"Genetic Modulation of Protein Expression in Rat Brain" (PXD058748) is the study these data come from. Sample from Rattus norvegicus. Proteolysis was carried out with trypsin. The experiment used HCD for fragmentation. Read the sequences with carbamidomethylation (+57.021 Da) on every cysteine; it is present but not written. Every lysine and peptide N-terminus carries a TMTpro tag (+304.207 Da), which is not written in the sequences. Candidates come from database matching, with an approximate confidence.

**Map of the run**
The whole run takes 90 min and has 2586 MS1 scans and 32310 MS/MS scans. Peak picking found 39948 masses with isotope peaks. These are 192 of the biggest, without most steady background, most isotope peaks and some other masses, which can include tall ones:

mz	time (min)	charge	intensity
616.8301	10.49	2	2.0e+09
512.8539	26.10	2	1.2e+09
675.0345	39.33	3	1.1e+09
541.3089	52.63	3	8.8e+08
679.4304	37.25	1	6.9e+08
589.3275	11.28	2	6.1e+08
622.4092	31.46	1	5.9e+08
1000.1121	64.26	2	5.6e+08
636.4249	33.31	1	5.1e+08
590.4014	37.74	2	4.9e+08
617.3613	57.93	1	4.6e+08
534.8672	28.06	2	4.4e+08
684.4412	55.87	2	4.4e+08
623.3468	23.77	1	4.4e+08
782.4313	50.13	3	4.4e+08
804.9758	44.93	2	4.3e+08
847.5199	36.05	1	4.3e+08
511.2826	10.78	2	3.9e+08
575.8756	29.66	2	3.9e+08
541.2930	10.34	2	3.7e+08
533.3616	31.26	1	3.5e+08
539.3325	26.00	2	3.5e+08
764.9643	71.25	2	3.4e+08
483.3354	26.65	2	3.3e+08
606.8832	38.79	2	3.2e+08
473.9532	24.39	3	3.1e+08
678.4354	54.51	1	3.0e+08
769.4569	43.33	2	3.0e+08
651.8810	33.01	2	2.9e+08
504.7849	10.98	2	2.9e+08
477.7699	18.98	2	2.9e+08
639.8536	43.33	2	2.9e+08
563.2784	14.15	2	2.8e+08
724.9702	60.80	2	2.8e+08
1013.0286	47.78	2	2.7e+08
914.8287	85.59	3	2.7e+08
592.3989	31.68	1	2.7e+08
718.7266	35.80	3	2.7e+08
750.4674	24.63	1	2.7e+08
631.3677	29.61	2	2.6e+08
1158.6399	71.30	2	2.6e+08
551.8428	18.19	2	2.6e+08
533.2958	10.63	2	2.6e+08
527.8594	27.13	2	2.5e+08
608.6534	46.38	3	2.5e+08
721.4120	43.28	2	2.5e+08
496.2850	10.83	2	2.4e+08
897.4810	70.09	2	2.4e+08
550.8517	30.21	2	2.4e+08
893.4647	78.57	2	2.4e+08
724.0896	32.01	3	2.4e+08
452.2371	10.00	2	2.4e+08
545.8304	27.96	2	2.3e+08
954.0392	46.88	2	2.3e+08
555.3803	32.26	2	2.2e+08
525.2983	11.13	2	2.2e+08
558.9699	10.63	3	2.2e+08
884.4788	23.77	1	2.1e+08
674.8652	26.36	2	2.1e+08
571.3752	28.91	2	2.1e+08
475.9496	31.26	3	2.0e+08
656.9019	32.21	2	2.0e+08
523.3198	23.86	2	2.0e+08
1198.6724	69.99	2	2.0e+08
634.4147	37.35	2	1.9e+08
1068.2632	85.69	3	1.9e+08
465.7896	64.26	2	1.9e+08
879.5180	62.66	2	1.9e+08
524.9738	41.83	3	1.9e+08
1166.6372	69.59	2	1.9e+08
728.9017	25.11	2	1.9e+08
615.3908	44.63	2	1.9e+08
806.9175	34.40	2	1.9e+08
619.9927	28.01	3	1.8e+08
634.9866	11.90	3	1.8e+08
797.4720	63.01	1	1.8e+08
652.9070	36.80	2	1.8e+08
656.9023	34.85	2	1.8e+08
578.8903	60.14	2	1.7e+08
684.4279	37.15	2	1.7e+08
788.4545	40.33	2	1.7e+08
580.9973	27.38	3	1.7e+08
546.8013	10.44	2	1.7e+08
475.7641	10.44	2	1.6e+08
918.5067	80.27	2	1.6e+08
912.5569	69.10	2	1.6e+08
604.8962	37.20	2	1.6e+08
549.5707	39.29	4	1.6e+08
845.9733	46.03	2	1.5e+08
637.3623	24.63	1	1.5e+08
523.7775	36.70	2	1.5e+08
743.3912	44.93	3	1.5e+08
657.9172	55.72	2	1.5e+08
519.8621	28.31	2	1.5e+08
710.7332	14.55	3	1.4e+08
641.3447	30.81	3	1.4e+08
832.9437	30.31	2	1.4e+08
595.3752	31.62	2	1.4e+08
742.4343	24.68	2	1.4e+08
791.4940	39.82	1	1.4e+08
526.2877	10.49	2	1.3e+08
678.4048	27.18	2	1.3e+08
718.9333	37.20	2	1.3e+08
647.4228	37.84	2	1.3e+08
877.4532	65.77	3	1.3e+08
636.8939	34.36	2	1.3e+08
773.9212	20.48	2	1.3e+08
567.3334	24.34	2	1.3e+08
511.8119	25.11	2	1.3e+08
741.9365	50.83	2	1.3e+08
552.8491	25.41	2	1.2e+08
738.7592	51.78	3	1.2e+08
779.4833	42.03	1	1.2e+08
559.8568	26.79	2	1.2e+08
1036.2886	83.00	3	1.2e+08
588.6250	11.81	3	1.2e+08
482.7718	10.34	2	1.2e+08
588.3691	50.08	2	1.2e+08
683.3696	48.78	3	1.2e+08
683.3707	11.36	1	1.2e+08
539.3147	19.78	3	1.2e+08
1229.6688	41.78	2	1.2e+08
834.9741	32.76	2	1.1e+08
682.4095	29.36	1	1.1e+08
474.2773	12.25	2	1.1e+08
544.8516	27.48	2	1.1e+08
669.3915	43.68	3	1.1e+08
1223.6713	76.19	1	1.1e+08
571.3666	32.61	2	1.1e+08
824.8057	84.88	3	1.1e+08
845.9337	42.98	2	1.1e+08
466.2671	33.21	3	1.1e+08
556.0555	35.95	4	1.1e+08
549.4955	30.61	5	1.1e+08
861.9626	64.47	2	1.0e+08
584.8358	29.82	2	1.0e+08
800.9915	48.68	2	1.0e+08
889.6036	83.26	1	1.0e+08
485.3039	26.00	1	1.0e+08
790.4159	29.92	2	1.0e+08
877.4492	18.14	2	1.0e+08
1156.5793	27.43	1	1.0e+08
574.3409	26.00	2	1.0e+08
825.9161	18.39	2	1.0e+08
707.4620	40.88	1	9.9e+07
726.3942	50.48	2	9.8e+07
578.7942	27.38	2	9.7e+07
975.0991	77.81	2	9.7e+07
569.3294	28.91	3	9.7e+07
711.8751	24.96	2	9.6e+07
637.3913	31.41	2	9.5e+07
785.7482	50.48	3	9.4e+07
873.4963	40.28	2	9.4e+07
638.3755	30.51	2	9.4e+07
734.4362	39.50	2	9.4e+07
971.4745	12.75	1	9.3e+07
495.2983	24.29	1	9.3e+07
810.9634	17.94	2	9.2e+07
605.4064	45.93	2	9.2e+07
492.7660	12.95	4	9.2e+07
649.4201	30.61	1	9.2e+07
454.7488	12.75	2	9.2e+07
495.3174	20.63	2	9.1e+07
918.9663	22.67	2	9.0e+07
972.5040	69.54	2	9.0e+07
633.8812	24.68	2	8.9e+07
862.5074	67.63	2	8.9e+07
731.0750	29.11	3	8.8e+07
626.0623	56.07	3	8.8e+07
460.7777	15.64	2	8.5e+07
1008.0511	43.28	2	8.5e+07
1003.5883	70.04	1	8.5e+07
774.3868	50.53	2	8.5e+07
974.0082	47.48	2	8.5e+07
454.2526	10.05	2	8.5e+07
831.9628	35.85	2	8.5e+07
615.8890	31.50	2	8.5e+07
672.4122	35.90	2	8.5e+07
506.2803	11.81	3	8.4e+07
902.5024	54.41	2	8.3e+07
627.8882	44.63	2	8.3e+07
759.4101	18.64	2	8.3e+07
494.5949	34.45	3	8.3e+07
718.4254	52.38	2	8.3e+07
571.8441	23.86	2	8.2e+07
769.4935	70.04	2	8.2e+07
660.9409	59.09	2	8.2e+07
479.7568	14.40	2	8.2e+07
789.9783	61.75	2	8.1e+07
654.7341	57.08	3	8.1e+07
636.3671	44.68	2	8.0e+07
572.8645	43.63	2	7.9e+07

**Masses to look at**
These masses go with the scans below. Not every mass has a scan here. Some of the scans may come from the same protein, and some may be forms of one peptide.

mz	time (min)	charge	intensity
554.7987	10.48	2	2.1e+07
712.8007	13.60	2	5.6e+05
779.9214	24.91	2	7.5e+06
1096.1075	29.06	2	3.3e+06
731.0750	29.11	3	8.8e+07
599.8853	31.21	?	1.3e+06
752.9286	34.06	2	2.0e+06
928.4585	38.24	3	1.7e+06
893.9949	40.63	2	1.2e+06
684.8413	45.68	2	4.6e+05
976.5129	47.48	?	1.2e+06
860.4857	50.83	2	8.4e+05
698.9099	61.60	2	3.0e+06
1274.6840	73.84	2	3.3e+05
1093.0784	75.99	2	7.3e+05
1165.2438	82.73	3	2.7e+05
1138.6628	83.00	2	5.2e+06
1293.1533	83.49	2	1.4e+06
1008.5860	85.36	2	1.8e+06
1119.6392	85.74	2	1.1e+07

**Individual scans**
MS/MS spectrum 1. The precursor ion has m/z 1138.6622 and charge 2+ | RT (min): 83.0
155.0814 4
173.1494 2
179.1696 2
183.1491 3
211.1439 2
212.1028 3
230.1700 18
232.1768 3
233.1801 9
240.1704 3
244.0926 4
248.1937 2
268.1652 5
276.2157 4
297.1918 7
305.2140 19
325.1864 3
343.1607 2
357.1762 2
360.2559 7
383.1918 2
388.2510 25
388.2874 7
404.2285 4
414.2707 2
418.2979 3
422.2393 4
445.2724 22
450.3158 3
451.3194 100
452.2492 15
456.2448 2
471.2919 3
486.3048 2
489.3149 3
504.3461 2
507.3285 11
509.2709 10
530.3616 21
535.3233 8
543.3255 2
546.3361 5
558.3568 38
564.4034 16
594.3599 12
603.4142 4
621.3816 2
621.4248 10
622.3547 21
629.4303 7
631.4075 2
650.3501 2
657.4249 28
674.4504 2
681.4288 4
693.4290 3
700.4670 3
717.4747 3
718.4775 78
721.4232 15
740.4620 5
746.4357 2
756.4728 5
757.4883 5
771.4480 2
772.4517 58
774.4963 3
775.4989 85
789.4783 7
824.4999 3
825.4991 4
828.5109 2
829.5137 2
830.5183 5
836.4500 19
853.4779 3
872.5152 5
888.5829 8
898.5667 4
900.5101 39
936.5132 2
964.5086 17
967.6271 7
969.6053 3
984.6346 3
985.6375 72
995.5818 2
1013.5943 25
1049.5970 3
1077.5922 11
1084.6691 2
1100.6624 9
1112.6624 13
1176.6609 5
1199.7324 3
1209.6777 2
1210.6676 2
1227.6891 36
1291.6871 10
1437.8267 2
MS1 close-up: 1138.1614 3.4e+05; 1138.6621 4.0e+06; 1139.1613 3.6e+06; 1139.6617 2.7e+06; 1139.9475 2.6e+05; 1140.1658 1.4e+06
Fragment annotation: 451.32 -> y1+, 775.50 -> y5+, 718.48 -> y4+, 985.64 -> y7+, 772.45 -> b5-CH4SO+, 900.51 -> b6-CH4SO+, 558.36 -> b3-CH4SO+, 1227.69 -> b9-CH4SO+, 657.42 -> b4-CH4SO+, 1013.59 -> b7-CH4SO+, 445.27 -> b2-CH4SO+, 622.35 -> b3+, 836.45 -> b5+, 305.21 -> whole tag, 964.51 -> b6+, 564.40 -> y2+, 452.25 -> b1+, 721.42 -> b4+, 1112.66 -> b8-CH4SO+, 594.36 -> a3+, 1077.59 -> b7+, 1291.69 -> b9+, 509.27 -> b2+, 621.42 -> y3+, 1100.66 -> y8+, 888.58 -> y6+, 535.32 -> internal PLGPGI, 1176.66 -> b8+, 268.17 -> internal PLG, 155.08 -> internal GP, 244.09 -> internal DQ, 422.24 -> internal PLGPG, 603.41 -> y3-H2O+, 693.43 -> a4+, 212.10 -> internal GPG, 325.19 -> internal LGPG, 183.15 -> internal PL-CO, 1049.60 -> a7+, 700.47 -> y4-H2O+, 1199.73 -> y9+, 343.16 -> internal VDQ, 1437.83 -> b11-CH4SO+, 357.18 -> internal DQL, 211.14 -> internal PL, 936.51 -> a6+, 383.19 -> internal DPLG, 456.24 -> internal LVDQ
Proposed peptide: M[Oxidation]GLVDQLVDPLGPGIK 0.99
From: Trifunctional enzyme subunit alpha, mitochondrial (Hadha, Q64428)

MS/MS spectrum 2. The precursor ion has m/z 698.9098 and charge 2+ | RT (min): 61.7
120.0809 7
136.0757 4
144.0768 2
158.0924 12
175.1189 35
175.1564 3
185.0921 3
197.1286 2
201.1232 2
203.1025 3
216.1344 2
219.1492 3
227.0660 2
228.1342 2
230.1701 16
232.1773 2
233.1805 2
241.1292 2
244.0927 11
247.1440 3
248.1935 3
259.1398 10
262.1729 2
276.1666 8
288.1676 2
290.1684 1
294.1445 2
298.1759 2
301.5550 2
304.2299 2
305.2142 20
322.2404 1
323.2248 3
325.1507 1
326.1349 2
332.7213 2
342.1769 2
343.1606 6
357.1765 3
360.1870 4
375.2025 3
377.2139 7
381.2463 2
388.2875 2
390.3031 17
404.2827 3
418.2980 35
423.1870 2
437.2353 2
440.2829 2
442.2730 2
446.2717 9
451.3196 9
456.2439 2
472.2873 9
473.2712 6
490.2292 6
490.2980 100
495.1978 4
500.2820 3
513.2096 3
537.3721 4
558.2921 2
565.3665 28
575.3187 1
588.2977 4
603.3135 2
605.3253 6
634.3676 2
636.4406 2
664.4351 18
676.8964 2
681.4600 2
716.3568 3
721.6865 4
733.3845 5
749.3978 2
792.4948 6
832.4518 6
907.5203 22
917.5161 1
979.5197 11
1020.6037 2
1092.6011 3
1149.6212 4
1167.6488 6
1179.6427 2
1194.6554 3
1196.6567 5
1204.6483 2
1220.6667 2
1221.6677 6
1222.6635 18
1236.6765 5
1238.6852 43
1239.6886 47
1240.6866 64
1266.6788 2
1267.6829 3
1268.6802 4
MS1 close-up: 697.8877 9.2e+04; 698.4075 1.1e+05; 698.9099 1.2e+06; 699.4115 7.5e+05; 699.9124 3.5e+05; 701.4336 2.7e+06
Fragment annotation: 490.30 -> y4+, 175.12 -> y1+, 418.30 -> b1+, 565.37 -> b2+, 907.52 -> b5+, 305.21 -> whole tag, 664.44 -> b3+, 390.30 -> a1+, 158.09 -> y1-NH3+, 979.52 -> y8+, 244.09 -> internal QD, 259.14 -> y2-NH3+, 472.29 -> y4-H2O+, 276.17 -> y2+, 120.08 -> Imm-F, 377.21 -> y3+, 832.45 -> y7+, 792.49 -> b4+, 490.23 -> internal FVQD, 605.33 -> y5+, 343.16 -> internal VQD, 473.27 -> y4-NH3+, 733.38 -> y6+, 588.30 -> y5-NH3+, 360.19 -> y3-NH3+, 537.37 -> a2+, 185.09 -> internal TT-H2O, 716.36 -> y6-NH3+, 219.15 -> internal FV-CO, 357.18 -> internal QDL, 375.20 -> internal FVQ, 203.10 -> internal TT, 247.14 -> internal FV, 636.44 -> a3+, 1020.60 -> b6+, 228.13 -> internal VQ, 456.24 -> internal VQDL
Proposed peptide: LFVQDLTTR 0.99
From: Kinesin heavy chain isoform 5C (Kif5c, P56536)

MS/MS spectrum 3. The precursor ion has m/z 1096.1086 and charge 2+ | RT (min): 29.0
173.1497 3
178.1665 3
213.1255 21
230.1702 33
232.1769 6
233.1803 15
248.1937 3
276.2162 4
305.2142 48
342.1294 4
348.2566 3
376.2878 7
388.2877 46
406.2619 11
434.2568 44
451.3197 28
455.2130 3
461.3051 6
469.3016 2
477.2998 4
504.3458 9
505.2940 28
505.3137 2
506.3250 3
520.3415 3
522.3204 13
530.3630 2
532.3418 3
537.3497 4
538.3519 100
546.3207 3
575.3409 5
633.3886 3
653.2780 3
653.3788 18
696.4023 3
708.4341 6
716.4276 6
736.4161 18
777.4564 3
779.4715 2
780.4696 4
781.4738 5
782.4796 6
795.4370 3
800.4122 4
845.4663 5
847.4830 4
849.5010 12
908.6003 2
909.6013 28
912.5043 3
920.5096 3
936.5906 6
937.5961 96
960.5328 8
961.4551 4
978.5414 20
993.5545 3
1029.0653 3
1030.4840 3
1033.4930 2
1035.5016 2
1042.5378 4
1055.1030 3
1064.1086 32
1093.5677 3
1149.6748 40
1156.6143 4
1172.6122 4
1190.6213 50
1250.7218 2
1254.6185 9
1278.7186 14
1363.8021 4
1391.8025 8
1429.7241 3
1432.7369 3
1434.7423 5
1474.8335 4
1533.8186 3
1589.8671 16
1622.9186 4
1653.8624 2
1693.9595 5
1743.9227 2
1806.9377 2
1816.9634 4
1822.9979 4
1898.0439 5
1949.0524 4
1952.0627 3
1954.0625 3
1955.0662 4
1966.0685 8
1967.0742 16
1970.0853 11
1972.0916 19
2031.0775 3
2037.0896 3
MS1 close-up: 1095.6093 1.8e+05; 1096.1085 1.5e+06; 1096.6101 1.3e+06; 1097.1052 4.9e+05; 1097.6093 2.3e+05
Fragment annotation: 538.35 -> y2+, 937.60 -> b3+, 1190.62 -> y8-CH4SO+, 305.21 -> whole tag, 434.26 -> b1+, 1149.67 -> b5+, 1064.11 -> precursor-CH4SO++, 909.60 -> a3+, 505.29 -> b2+, 451.32 -> y1+, 978.54 -> y6-CH4SO+, 736.42 -> y4-CH4SO+, 653.38 -> y3+, 1589.87 -> b9-CH4SO+, 1278.72 -> b6+, 849.50 -> y5-CH4SO+, 406.26 -> a1+, 1254.62 -> y8+, 504.35 -> internal AK, 1391.80 -> b7+, 716.43 -> internal AKPD, 1693.96 -> y10-CH4SO+, 575.34 -> b5++, 1042.54 -> y6+, 800.41 -> y4+, 477.30 -> a2+, 342.13 -> internal PDE, 1474.83 -> b8-CH4SO+, 1363.80 -> a7+, 1622.92 -> y9-CH4SO+, 455.21 -> internal PDEL, 520.34 -> y2-H2O+, 696.40 -> b7++, 1093.57 -> y7-CH4SO+, 530.36 -> internal KP, 1250.72 -> a6+, 1653.86 -> b9+
Proposed peptide: EAKPDELM[Oxidation]DSK 0.99
From: Vesicle-associated membrane protein-associated protein A (Vapa, Q9Z270)

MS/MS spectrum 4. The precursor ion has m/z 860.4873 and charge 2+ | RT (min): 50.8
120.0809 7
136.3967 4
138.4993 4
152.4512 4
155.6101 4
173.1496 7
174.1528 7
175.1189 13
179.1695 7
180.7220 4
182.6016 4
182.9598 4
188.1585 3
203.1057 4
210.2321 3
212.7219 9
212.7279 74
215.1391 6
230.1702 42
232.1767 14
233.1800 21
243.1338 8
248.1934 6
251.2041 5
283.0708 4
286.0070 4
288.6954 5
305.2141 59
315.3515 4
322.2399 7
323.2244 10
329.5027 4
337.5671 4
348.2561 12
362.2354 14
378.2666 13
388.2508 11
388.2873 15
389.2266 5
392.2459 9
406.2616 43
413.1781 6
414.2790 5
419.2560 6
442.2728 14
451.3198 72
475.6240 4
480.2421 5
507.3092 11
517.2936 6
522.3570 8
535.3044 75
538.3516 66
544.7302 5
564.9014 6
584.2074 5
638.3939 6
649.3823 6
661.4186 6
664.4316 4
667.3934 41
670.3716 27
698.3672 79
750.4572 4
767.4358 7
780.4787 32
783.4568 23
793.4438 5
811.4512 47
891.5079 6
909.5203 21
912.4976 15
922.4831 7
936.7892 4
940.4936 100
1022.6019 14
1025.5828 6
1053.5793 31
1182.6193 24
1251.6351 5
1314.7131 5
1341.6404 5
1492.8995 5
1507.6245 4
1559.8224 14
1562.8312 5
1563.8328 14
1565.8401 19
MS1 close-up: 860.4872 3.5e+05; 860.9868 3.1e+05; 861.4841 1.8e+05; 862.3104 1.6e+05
Fragment annotation: 940.49 -> b5+, 698.37 -> b3+, 535.30 -> b2+, 451.32 -> y1+, 538.35 -> y2+, 305.21 -> whole tag, 811.45 -> b4+, 406.26 -> b1+, 667.39 -> y3+, 780.48 -> y4+, 1053.58 -> b6+, 670.37 -> a3+, 1182.62 -> b7+, 783.46 -> a4+, 909.52 -> y5+, 912.50 -> a5+, 1022.60 -> y6+, 378.27 -> a1+, 507.31 -> a2+, 243.13 -> internal LE, 922.48 -> b5-H2O+, 891.51 -> y5-H2O+, 649.38 -> y3-H2O+, 215.14 -> internal LE-CO, 517.29 -> b2-H2O+, 1025.58 -> a6+, 1251.64 -> b8-H2O+, 793.44 -> b4-H2O+, 1314.71 -> y8+
Proposed peptide: TEYLEIESK 0.99
From: Adhesion G protein-coupled receptor E2 (Adgre1, Q5Y4N8)

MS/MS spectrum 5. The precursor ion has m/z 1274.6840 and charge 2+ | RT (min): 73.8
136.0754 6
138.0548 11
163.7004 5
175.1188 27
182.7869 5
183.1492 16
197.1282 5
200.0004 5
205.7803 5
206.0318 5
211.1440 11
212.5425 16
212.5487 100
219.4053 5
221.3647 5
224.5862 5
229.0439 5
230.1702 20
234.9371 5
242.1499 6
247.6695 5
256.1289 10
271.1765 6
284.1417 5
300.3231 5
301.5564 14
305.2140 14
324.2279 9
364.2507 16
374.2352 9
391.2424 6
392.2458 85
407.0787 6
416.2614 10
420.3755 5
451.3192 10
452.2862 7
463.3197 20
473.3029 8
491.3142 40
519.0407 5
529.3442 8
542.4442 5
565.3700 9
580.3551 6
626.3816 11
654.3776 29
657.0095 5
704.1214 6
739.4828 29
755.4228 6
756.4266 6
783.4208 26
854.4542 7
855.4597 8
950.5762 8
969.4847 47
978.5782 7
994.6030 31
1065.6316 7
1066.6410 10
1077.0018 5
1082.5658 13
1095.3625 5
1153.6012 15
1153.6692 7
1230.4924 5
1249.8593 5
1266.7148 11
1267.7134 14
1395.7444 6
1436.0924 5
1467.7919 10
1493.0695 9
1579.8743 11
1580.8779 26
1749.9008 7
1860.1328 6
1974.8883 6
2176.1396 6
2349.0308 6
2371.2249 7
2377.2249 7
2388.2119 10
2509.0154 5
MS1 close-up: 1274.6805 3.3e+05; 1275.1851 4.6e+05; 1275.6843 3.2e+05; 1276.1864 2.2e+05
Fragment annotation: 392.25 -> b1+, 969.48 -> b6+, 491.31 -> b2+, 994.60 -> y9+, 654.38 -> b3+, 739.48 -> y6+, 175.12 -> y1+, 783.42 -> b4+, 463.32 -> a2+, 364.25 -> a1+, 183.15 -> internal PI-CO, 1153.60 -> b8+, 1267.71 -> y12+ isotope, 305.21 -> whole tag, 1082.57 -> b7+, 1266.71 -> y12+, 1579.87 -> y15+, 626.38 -> a3+, 211.14 -> internal PI, 416.26 -> y3+, 256.13 -> internal SAP, 565.37 -> internal PILQL, 324.23 -> internal PIL, 473.30 -> b2-H2O+, 855.46 -> b5+ isotope, 529.34 -> y4+, 854.45 -> b5+, 1065.63 -> y10+, 452.29 -> internal PILQ, 271.18 -> y2-NH3+, 242.15 -> internal LQ, 755.42 -> a4+, 136.08 -> Imm-Y
Proposed peptide: SVYEADLAENSAPGTPILQLR 0.99
From: Protocadherin 7 (Pcdh7, A0A8I6AB03)

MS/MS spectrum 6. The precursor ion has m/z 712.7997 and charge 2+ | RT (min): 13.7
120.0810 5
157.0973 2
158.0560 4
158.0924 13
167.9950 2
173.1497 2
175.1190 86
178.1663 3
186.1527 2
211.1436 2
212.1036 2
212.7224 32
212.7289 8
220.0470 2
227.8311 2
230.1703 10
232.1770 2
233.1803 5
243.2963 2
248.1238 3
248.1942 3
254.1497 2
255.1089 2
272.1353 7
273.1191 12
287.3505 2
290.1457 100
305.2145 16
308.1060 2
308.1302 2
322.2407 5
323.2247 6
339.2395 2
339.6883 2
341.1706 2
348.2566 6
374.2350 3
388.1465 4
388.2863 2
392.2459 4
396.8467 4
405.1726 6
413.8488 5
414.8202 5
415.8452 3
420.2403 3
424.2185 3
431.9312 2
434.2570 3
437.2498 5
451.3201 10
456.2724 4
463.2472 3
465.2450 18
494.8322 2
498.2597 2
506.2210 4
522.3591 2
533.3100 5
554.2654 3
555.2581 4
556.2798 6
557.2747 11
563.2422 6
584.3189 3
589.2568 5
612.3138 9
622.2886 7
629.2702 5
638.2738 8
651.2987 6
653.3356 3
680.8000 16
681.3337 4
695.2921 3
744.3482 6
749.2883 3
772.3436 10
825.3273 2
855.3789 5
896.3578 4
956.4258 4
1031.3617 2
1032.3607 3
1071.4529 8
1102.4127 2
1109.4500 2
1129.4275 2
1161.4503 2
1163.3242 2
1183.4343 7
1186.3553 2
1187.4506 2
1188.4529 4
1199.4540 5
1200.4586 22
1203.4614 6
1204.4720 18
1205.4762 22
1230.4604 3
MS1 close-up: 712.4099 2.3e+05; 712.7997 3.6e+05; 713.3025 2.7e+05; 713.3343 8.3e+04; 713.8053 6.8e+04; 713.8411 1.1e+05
Fragment annotation: 290.15 -> y2+, 175.12 -> y1+, 465.25 -> b1+, 305.21 -> whole tag, 680.80 -> precursor-CH4SO++, 158.09 -> y1-NH3+, 273.12 -> y2-NH3+, 772.34 -> b3+, 612.31 -> b2+, 1071.45 -> b6-CH4SO+, 272.14 -> y2-H2O+, 405.17 -> y3+, 744.35 -> a3+, 120.08 -> Imm-F, 437.25 -> a1+, 589.26 -> y5-CH4SO+, 855.38 -> b4-CH4SO+, 506.22 -> y4+, 956.43 -> b5-CH4SO+, 896.36 -> y7-CH4SO+, 388.15 -> y3-NH3+, 584.32 -> a2+, 749.29 -> y6-CH4SO+, 308.11 -> internal FC
Proposed peptide: CFCM[Oxidation]TDDR 0.99
From: Ankyrin-3 (Ank3, O70511)

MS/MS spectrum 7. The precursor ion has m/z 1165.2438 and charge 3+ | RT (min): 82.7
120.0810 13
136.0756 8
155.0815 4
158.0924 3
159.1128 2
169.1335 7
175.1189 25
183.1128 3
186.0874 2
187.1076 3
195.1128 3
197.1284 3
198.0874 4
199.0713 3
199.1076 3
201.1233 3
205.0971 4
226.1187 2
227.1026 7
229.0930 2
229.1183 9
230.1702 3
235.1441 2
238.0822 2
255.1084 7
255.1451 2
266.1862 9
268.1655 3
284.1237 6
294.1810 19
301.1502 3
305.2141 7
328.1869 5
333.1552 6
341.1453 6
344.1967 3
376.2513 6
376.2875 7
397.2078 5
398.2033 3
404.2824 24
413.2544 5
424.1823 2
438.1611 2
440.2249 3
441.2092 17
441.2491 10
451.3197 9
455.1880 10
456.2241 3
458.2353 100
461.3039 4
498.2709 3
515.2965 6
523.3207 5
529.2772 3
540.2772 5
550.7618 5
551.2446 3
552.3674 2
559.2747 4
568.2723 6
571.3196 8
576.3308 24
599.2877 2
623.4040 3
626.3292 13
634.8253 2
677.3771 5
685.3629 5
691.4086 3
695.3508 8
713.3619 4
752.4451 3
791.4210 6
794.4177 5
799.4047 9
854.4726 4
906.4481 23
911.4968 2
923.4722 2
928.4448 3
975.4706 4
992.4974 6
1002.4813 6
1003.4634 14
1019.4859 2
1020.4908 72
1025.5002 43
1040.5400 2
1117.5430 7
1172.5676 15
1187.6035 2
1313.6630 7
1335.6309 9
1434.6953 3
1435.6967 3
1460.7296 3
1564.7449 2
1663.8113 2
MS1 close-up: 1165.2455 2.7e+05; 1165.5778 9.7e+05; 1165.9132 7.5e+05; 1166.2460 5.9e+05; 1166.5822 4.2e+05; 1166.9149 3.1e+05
Fragment annotation: 458.24 -> y4+, 1020.49 -> b7+, 1025.50 -> y9+, 175.12 -> y1+, 576.33 -> b3+, 404.28 -> b1+, 906.45 -> b6+, 294.18 -> internal PPV, 441.21 -> y4-NH3+, 1172.57 -> y10+, 1003.46 -> b7-NH3+, 120.08 -> Imm-F, 626.33 -> internal PPVFGQ, 441.25 -> internal PPVF, 455.19 -> internal PENN, 799.40 -> y7+, 229.12 -> internal VE, 1335.63 -> y11+, 136.08 -> Imm-Y, 571.32 -> y5+, 169.13 -> internal PV-CO, 305.21 -> whole tag, 376.29 -> a1+, 1313.66 -> b10+, 1117.54 -> b8+, 227.10 -> internal PE, 333.16 -> internal FGQ, 568.27 -> internal PENNI, 791.42 -> b5+, 284.12 -> internal PGE, 992.50 -> a7+, 1002.48 -> b7-H2O+, 341.15 -> internal PEN, 677.38 -> b4+, 328.19 -> internal VVE, 397.21 -> internal IPGE, 685.36 -> y6+, 461.30 -> b2+, 155.08 -> internal PG, 205.10 -> internal FG, 1435.70 -> y12+ isotope, 1460.73 -> b11+, 201.12 -> internal VE-CO, 199.11 -> internal PE-CO, 197.13 -> internal PV, 529.28 -> internal PVFGQ, 158.09 -> y1-NH3+, 1434.70 -> y12+, 498.27 -> internal PPVFG, 187.11 -> internal SV, 344.20 -> internal PVF, 928.44 -> y8+, 440.22 -> y4-H2O+, 195.11 -> internal PP, 268.17 -> internal IPG, 159.11 -> internal SV-CO, 424.18 -> internal DNPP, 186.09 -> internal GQ, 229.09 -> internal NN
Proposed peptide: VGDTNDNPPVFGQSVVEVYFPENNIPGER 0.99
From: Protocadherin 7 (Pcdh7, A0A8I6AB03)

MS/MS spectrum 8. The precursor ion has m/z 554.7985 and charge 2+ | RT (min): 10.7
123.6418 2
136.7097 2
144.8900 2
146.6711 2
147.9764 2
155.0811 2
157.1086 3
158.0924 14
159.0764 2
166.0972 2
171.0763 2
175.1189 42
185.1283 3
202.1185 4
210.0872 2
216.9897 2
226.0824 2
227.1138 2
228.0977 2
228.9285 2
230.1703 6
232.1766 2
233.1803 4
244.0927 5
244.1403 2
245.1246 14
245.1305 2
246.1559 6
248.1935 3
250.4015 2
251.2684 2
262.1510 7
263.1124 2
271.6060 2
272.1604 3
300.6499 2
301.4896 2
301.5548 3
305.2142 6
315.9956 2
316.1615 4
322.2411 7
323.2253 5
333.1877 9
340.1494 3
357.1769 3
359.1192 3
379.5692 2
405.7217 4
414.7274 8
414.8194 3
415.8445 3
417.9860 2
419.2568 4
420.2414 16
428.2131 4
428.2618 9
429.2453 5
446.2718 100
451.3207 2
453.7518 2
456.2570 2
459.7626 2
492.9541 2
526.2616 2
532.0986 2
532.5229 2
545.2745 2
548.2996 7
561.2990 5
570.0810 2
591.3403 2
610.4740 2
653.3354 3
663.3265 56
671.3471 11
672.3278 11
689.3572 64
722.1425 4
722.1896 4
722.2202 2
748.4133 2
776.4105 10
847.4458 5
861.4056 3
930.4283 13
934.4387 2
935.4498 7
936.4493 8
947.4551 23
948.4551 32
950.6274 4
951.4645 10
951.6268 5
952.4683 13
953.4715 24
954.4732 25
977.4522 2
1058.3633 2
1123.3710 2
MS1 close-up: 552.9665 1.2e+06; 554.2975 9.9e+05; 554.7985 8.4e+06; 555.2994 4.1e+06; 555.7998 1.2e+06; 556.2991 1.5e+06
Fragment annotation: 446.27 -> y4+, 689.36 -> y6+, 663.33 -> b3+, 175.12 -> y1+, 420.24 -> b1+, 158.09 -> y1-NH3+, 245.12 -> y2-NH3+, 672.33 -> y6-NH3+, 671.35 -> y6-H2O+, 776.41 -> b4+, 333.19 -> y3+, 428.26 -> y4-H2O+, 548.30 -> b2+, 262.15 -> y2+, 305.21 -> whole tag, 561.30 -> y5+, 847.45 -> b5+, 429.25 -> y4-NH3+, 244.09 -> internal QD, 316.16 -> y3-NH3+, 428.21 -> internal QDLA, 357.18 -> internal QDL, 185.13 -> internal LA, 272.16 -> internal LAS, 157.11 -> y1-H2O+, 244.14 -> y2-H2O+, 748.41 -> a4+, 159.08 -> internal AS
Proposed peptide: DQDLASR 0.99
From: RNA-binding protein Luc7-like (Luc7l2, B2RYP6)

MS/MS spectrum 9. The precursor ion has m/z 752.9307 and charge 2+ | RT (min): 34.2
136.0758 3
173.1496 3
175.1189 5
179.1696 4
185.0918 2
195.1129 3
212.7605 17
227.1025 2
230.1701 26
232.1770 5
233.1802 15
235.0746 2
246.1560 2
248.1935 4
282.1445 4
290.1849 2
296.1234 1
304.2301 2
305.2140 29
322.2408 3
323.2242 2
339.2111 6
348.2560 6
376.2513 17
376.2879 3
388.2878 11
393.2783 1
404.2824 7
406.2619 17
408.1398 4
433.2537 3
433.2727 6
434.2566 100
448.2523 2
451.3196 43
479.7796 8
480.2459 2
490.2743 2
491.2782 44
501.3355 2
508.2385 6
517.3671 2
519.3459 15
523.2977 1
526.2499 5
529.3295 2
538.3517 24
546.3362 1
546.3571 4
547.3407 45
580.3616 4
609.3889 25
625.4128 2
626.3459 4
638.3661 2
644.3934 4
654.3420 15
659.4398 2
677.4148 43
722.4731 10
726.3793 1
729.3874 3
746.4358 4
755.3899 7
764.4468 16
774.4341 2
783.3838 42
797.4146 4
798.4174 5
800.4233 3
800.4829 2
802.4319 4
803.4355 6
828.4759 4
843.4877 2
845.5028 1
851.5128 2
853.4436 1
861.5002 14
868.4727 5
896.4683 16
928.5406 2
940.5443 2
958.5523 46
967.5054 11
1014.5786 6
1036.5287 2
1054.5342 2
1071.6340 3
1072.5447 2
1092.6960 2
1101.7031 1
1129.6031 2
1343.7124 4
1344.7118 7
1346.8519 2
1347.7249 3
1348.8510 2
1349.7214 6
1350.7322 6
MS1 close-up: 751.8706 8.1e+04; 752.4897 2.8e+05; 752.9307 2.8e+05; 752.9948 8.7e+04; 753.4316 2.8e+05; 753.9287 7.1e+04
Fragment annotation: 491.28 -> b2+, 451.32 -> y1+, 783.38 -> b4+, 305.21 -> whole tag, 609.39 -> y3+, 538.35 -> y2+, 376.25 -> b1+, 896.47 -> b5+, 654.34 -> b3+, 967.51 -> b6+, 722.47 -> y4+, 755.39 -> a4+, 348.26 -> a1+, 1014.58 -> y6+, 868.47 -> a5+, 408.14 -> internal DYE, 626.35 -> a3+, 136.08 -> Imm-Y, 851.51 -> y5+, 1129.60 -> y7+, 1054.53 -> b7+, 1036.53 -> b7-H2O+
Proposed peptide: ADYEIASK 0.99
From: RNA-binding protein Luc7-like (Luc7l2, B2RYP6)

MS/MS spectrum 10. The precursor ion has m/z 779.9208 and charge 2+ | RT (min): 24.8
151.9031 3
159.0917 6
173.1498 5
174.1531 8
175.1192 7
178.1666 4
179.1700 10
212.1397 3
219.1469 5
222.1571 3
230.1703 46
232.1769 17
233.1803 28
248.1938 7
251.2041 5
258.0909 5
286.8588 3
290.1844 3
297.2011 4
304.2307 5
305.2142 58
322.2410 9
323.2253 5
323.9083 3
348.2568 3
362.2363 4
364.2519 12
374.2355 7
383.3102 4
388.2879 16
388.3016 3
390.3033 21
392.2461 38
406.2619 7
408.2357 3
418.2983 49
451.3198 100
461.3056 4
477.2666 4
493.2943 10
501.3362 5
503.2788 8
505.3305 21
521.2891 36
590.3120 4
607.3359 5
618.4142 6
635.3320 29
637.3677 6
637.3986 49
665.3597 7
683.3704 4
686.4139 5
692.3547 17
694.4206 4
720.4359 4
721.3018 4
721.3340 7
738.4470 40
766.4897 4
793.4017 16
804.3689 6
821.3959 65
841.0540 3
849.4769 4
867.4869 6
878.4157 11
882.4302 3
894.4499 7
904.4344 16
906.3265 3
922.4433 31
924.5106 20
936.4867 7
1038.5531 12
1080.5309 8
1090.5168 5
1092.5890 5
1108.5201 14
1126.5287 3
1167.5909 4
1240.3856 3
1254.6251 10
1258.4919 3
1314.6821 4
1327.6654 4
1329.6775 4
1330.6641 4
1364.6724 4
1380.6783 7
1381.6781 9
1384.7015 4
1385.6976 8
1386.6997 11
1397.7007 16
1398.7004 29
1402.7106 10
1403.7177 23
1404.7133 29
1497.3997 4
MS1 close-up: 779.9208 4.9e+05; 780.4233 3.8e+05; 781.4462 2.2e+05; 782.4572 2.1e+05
Fragment annotation: 451.32 -> y1+, 821.40 -> b5+, 305.21 -> whole tag, 637.40 -> y2+, 738.45 -> y3+, 392.25 -> b1+, 521.29 -> b2+, 922.44 -> b6+, 635.33 -> b3+, 924.51 -> y5+, 692.35 -> b4+, 904.43 -> b6-H2O+, 793.40 -> a5+, 1108.52 -> b7+, 364.25 -> a1+, 1038.55 -> y6+, 493.29 -> a2+, 503.28 -> b2-H2O+, 1080.53 -> a7+, 894.45 -> a6+, 159.09 -> Imm-W, 867.49 -> y4+, 804.37 -> b5-NH3+, 607.34 -> a3+, 1090.52 -> b7-H2O+, 1167.59 -> y7+, 849.48 -> y4-H2O+, 720.44 -> y3-H2O+
Proposed peptide: SENGETWK 0.99
From: Ankyrin-3 (Ank3, O70511)

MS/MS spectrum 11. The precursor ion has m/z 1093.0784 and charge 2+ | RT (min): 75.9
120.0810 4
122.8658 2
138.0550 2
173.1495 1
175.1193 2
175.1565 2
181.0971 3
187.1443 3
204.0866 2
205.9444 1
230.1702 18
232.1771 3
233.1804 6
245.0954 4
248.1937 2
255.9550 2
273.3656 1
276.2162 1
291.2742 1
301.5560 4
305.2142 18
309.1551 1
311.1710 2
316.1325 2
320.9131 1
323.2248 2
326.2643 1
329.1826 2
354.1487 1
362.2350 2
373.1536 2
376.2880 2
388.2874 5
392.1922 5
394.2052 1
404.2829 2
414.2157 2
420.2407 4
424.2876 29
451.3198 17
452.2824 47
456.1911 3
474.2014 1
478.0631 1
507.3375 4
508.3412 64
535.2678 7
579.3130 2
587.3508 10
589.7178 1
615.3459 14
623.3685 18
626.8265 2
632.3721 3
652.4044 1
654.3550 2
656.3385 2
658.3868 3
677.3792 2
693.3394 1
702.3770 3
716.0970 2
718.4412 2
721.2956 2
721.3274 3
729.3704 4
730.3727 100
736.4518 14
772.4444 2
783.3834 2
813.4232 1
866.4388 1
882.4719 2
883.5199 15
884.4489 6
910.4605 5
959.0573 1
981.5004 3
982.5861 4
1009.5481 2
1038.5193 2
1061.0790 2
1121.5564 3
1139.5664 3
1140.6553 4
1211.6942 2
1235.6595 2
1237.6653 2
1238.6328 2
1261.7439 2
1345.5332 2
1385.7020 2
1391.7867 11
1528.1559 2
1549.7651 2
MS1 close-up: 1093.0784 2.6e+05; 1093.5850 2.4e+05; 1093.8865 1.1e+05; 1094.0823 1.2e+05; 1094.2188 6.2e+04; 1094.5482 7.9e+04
Fragment annotation: 730.37 -> b3+, 508.34 -> y2+, 452.28 -> b1+, 424.29 -> a1+, 305.21 -> whole tag, 623.37 -> y3+, 451.32 -> y1+, 883.52 -> y5+, 736.45 -> y4+, 615.35 -> b2+, 1391.79 -> y11-CH4SO+, 587.35 -> a2+, 910.46 -> b5-CH4SO+, 245.10 -> internal PM[Oxidation], 120.08 -> Imm-F, 982.59 -> y6+, 1140.66 -> y8+, 981.50 -> b6-CH4SO+, 702.38 -> a3+, 1139.57 -> b8-CH4SO+, 316.13 -> internal PM[Oxidation]A, 718.44 -> y4-H2O+, 373.15 -> internal PM[Oxidation]AG, 1385.70 -> b10-CH4SO+, 1211.69 -> y9+, 1238.63 -> b9-CH4SO+, 1038.52 -> b7-CH4SO+, 329.18 -> internal AGTV, 1061.08 -> precursor-CH4SO++, 474.20 -> internal PM[Oxidation]AGT
Proposed peptide: FYDPM[Oxidation]AGTVFLDGK 0.99
From: P-type phospholipid transporter (Abcb1a, A0A9K3Y745)

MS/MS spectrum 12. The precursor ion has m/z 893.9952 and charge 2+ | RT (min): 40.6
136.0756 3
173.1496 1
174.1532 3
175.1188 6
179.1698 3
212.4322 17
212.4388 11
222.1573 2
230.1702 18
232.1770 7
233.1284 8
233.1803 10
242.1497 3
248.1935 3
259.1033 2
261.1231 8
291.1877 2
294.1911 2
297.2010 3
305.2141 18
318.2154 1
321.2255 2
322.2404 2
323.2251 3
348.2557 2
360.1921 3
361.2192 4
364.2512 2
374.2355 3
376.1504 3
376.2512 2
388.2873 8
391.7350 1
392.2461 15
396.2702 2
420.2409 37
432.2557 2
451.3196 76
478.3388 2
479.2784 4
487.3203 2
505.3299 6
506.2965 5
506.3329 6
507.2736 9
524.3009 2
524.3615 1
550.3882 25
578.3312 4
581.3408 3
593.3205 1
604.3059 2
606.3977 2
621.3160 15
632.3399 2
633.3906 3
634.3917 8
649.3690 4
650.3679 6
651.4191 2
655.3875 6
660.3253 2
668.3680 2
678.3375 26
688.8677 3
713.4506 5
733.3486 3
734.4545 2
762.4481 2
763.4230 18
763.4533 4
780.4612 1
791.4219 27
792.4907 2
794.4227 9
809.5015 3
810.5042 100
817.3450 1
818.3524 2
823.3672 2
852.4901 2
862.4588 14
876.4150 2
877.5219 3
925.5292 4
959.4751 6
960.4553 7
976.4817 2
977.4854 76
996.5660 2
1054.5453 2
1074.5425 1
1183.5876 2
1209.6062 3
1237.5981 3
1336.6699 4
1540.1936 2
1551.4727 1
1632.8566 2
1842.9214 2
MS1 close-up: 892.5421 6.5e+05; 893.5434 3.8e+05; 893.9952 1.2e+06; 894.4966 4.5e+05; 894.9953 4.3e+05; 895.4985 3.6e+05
Fragment annotation: 810.50 -> y4+, 451.32 -> y1+, 977.49 -> b7+, 420.24 -> b1+, 791.42 -> b5+, 678.34 -> b4+, 550.39 -> y2+, 305.21 -> whole tag, 763.42 -> a5+, 621.32 -> b3+, 392.25 -> a1+, 862.46 -> b6+, 507.27 -> b2+, 261.12 -> internal PY, 233.13 -> internal PY-CO, 960.46 -> b7-NH3+, 959.48 -> b7-H2O+, 713.45 -> y3+, 925.53 -> y5+, 479.28 -> a2+, 1336.67 -> b10+, 136.08 -> Imm-Y, 1209.61 -> a9+, 360.19 -> internal PYV, 1237.60 -> b9+, 242.15 -> internal GLA, 376.15 -> internal DPY, 792.49 -> y4-H2O+, 660.33 -> b4-H2O+, 996.57 -> y6+, 259.10 -> internal SNG, 593.32 -> a3+, 1074.54 -> b8+
Proposed peptide: DSNGLADPYVK 0.99
From: Rabphilin-3A (Rph3a, P47709)

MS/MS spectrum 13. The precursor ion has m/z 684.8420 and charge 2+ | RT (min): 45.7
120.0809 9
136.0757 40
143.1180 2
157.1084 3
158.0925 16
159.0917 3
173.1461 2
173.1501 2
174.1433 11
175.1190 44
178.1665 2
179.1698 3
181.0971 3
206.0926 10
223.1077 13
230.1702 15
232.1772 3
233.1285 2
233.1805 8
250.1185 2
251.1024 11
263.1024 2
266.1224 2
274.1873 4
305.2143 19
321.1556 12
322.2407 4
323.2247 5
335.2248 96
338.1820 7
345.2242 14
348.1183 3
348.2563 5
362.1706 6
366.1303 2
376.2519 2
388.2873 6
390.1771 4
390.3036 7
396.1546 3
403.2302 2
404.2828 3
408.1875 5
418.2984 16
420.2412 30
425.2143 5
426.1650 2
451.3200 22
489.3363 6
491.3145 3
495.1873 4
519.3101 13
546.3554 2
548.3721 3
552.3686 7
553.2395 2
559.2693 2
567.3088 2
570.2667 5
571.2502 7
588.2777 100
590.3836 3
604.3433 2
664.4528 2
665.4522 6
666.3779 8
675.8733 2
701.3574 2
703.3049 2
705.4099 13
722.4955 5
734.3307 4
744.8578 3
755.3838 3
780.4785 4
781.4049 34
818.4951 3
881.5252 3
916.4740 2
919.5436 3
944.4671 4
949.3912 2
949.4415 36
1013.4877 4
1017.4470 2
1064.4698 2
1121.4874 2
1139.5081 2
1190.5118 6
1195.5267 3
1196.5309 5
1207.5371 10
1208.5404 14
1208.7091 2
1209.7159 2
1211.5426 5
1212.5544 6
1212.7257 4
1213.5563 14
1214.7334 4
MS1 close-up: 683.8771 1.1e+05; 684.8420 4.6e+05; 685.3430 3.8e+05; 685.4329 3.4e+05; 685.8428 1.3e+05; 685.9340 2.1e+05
Fragment annotation: 588.28 -> y4+, 175.12 -> y1+, 136.08 -> Imm-Y, 949.44 -> y7+, 781.40 -> b4+, 420.24 -> b1+, 305.21 -> whole tag, 158.09 -> y1-NH3+, 519.31 -> b2+, 223.11 -> internal YS-CO, 321.16 -> y2-NH3+, 251.10 -> internal YS, 120.08 -> Imm-F, 666.38 -> b3+, 571.25 -> y4-NH3+, 338.18 -> y2+, 362.17 -> internal VFD, 425.21 -> y3+, 570.27 -> y4-H2O+, 408.19 -> y3-NH3+, 944.47 -> b5+, 1013.49 -> b6-H2O+, 491.31 -> a2+, 157.11 -> y1-H2O+, 348.12 -> internal DYS-H2O, 916.47 -> a5+, 426.17 -> internal FDY, 263.10 -> internal FD, 366.13 -> internal DYS, 703.30 -> y5+
Proposed peptide: DVFDYSYR 0.99
From: Sorting nexin 25 (Snx25, A0A8I5ZS17)

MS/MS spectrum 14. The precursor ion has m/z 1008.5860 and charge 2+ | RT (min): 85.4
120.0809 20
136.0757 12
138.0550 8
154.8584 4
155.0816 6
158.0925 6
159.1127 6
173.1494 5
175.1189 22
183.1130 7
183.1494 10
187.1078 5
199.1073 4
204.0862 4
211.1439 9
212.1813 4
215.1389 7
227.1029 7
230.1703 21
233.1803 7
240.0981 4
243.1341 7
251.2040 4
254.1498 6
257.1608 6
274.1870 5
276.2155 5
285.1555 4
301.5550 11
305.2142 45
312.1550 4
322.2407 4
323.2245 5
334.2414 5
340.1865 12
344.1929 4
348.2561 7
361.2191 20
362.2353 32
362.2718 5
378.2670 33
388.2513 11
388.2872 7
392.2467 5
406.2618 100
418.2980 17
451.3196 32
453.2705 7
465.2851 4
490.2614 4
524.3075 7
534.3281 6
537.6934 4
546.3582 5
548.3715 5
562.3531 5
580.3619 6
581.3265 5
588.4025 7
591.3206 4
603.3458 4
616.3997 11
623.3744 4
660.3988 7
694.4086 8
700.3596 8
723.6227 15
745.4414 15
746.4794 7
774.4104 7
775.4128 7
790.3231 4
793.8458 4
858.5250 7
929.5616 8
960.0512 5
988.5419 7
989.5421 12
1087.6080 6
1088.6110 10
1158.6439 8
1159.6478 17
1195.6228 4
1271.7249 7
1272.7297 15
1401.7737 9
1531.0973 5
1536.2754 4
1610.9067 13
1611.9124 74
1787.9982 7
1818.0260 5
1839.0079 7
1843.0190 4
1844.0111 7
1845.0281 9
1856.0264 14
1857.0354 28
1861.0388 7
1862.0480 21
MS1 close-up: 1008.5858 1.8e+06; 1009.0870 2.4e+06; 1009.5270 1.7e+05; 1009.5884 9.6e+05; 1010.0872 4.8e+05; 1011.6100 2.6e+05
Fragment annotation: 406.26 -> b1+, 305.21 -> whole tag, 378.27 -> a1+, 175.12 -> y1+, 361.22 -> y3+, 745.44 -> b4+, 1610.91 -> y15+, 340.19 -> internal PLE, 616.40 -> b3+, 1158.64 -> y11+, 700.36 -> y6-NH3+, 929.56 -> b6+, 988.54 -> y9+, 588.40 -> a3+, 1271.72 -> y12+, 858.53 -> b5+, 524.31 -> internal PLELA, 453.27 -> internal PLEL, 774.41 -> y7+, 257.16 -> y2-NH3+, 1087.61 -> y10+, 158.09 -> y1-NH3+, 274.19 -> y2+, 285.16 -> internal LGN, 623.37 -> internal PLELAV, 490.26 -> y4+, 344.19 -> y3-NH3+, 603.35 -> y5+
Proposed peptide: TPLELAVTLGNLESVR 0.99
From: Ankyrin repeat domain 13 family, member D (Predicted) (Ankrd13d, A6HYX0)

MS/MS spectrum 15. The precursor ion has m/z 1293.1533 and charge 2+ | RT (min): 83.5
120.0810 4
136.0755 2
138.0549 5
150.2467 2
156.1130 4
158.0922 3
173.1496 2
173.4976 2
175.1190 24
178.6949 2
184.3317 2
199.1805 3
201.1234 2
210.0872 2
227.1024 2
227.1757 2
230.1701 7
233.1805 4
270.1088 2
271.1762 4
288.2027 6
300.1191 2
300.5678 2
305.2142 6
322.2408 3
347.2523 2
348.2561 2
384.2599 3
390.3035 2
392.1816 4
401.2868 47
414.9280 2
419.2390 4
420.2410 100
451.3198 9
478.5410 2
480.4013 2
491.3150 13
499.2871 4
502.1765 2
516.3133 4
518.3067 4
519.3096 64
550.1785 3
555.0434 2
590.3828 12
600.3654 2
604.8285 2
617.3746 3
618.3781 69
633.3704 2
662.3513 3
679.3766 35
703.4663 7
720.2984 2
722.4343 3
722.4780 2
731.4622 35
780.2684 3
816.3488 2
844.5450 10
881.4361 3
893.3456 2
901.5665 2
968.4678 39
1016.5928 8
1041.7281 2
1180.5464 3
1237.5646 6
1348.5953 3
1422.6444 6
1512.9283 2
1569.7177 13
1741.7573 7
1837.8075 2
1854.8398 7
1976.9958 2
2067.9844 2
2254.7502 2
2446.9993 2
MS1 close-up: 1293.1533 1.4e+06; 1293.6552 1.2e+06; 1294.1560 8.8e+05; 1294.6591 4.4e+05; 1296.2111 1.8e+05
Fragment annotation: 420.24 -> b1+, 618.38 -> b3+, 519.31 -> b2+, 401.29 -> y3+, 968.47 -> y8+, 679.38 -> y5+, 731.46 -> b4+, 175.12 -> y1+, 491.32 -> a2+, 1569.72 -> y14+, 590.38 -> a3+, 844.55 -> b5+, 1016.59 -> b7+, 703.47 -> a4+, 1741.76 -> y16+, 1854.84 -> y17+, 1422.64 -> y13+, 305.21 -> whole tag, 1237.56 -> y11+, 288.20 -> y2+, 271.18 -> y2-NH3+, 120.08 -> Imm-F, 516.31 -> y4+, 499.29 -> y4-NH3+, 392.18 -> internal YDI, 1180.55 -> y10+, 158.09 -> y1-NH3+, 662.35 -> y5-NH3+, 881.44 -> y7+, 199.18 -> internal IL-CO, 384.26 -> y3-NH3+, 1348.60 -> y12-NH3+, 600.37 -> b3-H2O+, 502.18 -> internal PDSSD, 227.18 -> internal IL, 901.57 -> b6+, 1837.81 -> y17-NH3+, 270.11 -> internal GPD, 136.08 -> Imm-Y, 300.12 -> internal PDS
Proposed peptide: DVVILGDFGQGPDSSDYDILR 0.99
From: Endonuclease/exonuclease/phosphatase family domain-containing protein 1 (Eepd1, Q5XI74)

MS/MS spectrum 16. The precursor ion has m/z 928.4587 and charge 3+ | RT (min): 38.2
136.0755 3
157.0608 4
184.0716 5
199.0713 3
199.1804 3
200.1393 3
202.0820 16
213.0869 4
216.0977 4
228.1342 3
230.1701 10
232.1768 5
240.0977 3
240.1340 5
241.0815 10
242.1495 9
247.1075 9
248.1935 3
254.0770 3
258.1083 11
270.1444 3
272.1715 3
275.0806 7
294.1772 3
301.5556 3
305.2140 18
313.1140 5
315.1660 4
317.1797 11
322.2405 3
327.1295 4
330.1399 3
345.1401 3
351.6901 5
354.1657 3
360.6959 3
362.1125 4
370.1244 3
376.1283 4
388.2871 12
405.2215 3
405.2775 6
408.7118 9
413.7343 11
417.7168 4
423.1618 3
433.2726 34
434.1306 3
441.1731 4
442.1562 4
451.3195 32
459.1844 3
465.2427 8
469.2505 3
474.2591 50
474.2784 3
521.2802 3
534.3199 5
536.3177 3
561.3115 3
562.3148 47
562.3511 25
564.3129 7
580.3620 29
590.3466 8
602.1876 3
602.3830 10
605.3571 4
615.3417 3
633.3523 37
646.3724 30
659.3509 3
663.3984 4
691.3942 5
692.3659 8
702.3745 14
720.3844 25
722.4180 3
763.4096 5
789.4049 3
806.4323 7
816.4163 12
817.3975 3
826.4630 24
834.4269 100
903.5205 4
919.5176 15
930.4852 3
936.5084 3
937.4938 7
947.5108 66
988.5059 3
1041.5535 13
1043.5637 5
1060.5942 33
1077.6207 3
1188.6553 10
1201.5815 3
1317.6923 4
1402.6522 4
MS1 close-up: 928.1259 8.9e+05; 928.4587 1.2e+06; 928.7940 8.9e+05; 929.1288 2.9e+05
Fragment annotation: 834.43 -> b5+, 947.51 -> b6+, 562.31 -> b2+, 633.35 -> b3+, 433.27 -> b1+, 1060.59 -> b7+, 451.32 -> y1+, 580.36 -> y2+, 720.38 -> b4+, 562.35 -> y2-H2O+, 826.46 -> y4-CH4SO+, 305.21 -> whole tag, 202.08 -> internal SN, 919.52 -> a6+, 702.37 -> b4-H2O+, 1041.55 -> y6-CH4SO+, 816.42 -> b5-H2O+, 258.11 -> internal QE, 1188.66 -> b8+, 242.15 -> internal LQ, 275.08 -> internal NC, 806.43 -> a5+, 405.28 -> a1+, 184.07 -> internal SN-H2O, 1043.56 -> b7-NH3+, 534.32 -> a2+, 1317.69 -> b9+, 605.36 -> a3+, 663.40 -> y3-CH4SO+, 315.17 -> internal SNL, 216.10 -> internal SQ, 362.11 -> internal SNC, 327.13 -> internal QES-H2O, 376.13 -> internal CSQ, 1402.65 -> y9-CH4SO+, 345.14 -> internal QES, 817.40 -> b5-NH3+, 240.10 -> internal QE-H2O, 1201.58 -> y7-CH4SO+, 459.18 -> internal QESN, 228.13 -> internal NL, 615.34 -> b3-H2O+, 136.08 -> Imm-Y, 200.14 -> internal NL-CO, 930.49 -> b6-NH3+
Proposed peptide: QEASNLLQESNCSQYM[Oxidation]EK 0.90
From: Cullin 2 (Cul2, D4A0H4)

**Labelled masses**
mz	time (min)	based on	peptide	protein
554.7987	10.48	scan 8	DQDLASR	Luc7l2
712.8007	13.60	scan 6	CFCM[Oxidation]TDDR	Ank3
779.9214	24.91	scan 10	SENGETWK	Ank3
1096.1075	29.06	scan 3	EAKPDELM[Oxidation]DSK	Vapa
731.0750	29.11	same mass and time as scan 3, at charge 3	EAKPDELM[Oxidation]DSK	Vapa
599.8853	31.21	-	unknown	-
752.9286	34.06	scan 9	ADYEIASK	Luc7l2
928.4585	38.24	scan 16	QEASNLLQESNCSQYM[Oxidation]EK	Cul2
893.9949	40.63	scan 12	DSNGLADPYVK	Rph3a
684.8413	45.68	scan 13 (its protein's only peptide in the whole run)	DVFDYSYR	Snx25 (rests on one peptide)
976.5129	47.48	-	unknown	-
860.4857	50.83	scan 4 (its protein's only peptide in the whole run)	TEYLEIESK	Adgre1 (rests on one peptide)
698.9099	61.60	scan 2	LFVQDLTTR	Kif5c
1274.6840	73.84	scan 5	SVYEADLAENSAPGTPILQLR	Pcdh7
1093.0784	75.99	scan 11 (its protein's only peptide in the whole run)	FYDPM[Oxidation]AGTVFLDGK	Abcb1a (rests on one peptide)
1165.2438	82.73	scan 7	VGDTNDNPPVFGQSVVEVYFPENNIPGER	Pcdh7
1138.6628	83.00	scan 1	M[Oxidation]GLVDQLVDPLGPGIK	Hadha
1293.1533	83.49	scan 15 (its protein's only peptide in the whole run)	DVVILGDFGQGPDSSDYDILR	Eepd1 (rests on one peptide)
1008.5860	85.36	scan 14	TPLELAVTLGNLESVR	Ankrd13d
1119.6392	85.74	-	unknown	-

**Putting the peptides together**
- Scans 5 and 7: 2 peptides of Protocadherin 7 (Pcdh7, A0A8I6AB03). These scans cover residues 311-331 and 525-553 of its 1275 residues.
- Scans 6 and 10: 2 peptides of Ankyrin-3 (Ank3, O70511). These scans cover residues 1090-1097 and 1338-1345 of its 2622 residues.
- Scans 8 and 9: 2 peptides of RNA-binding protein Luc7-like (Luc7l2, B2RYP6). These scans cover residues 69-76 and 342-348 of its 392 residues.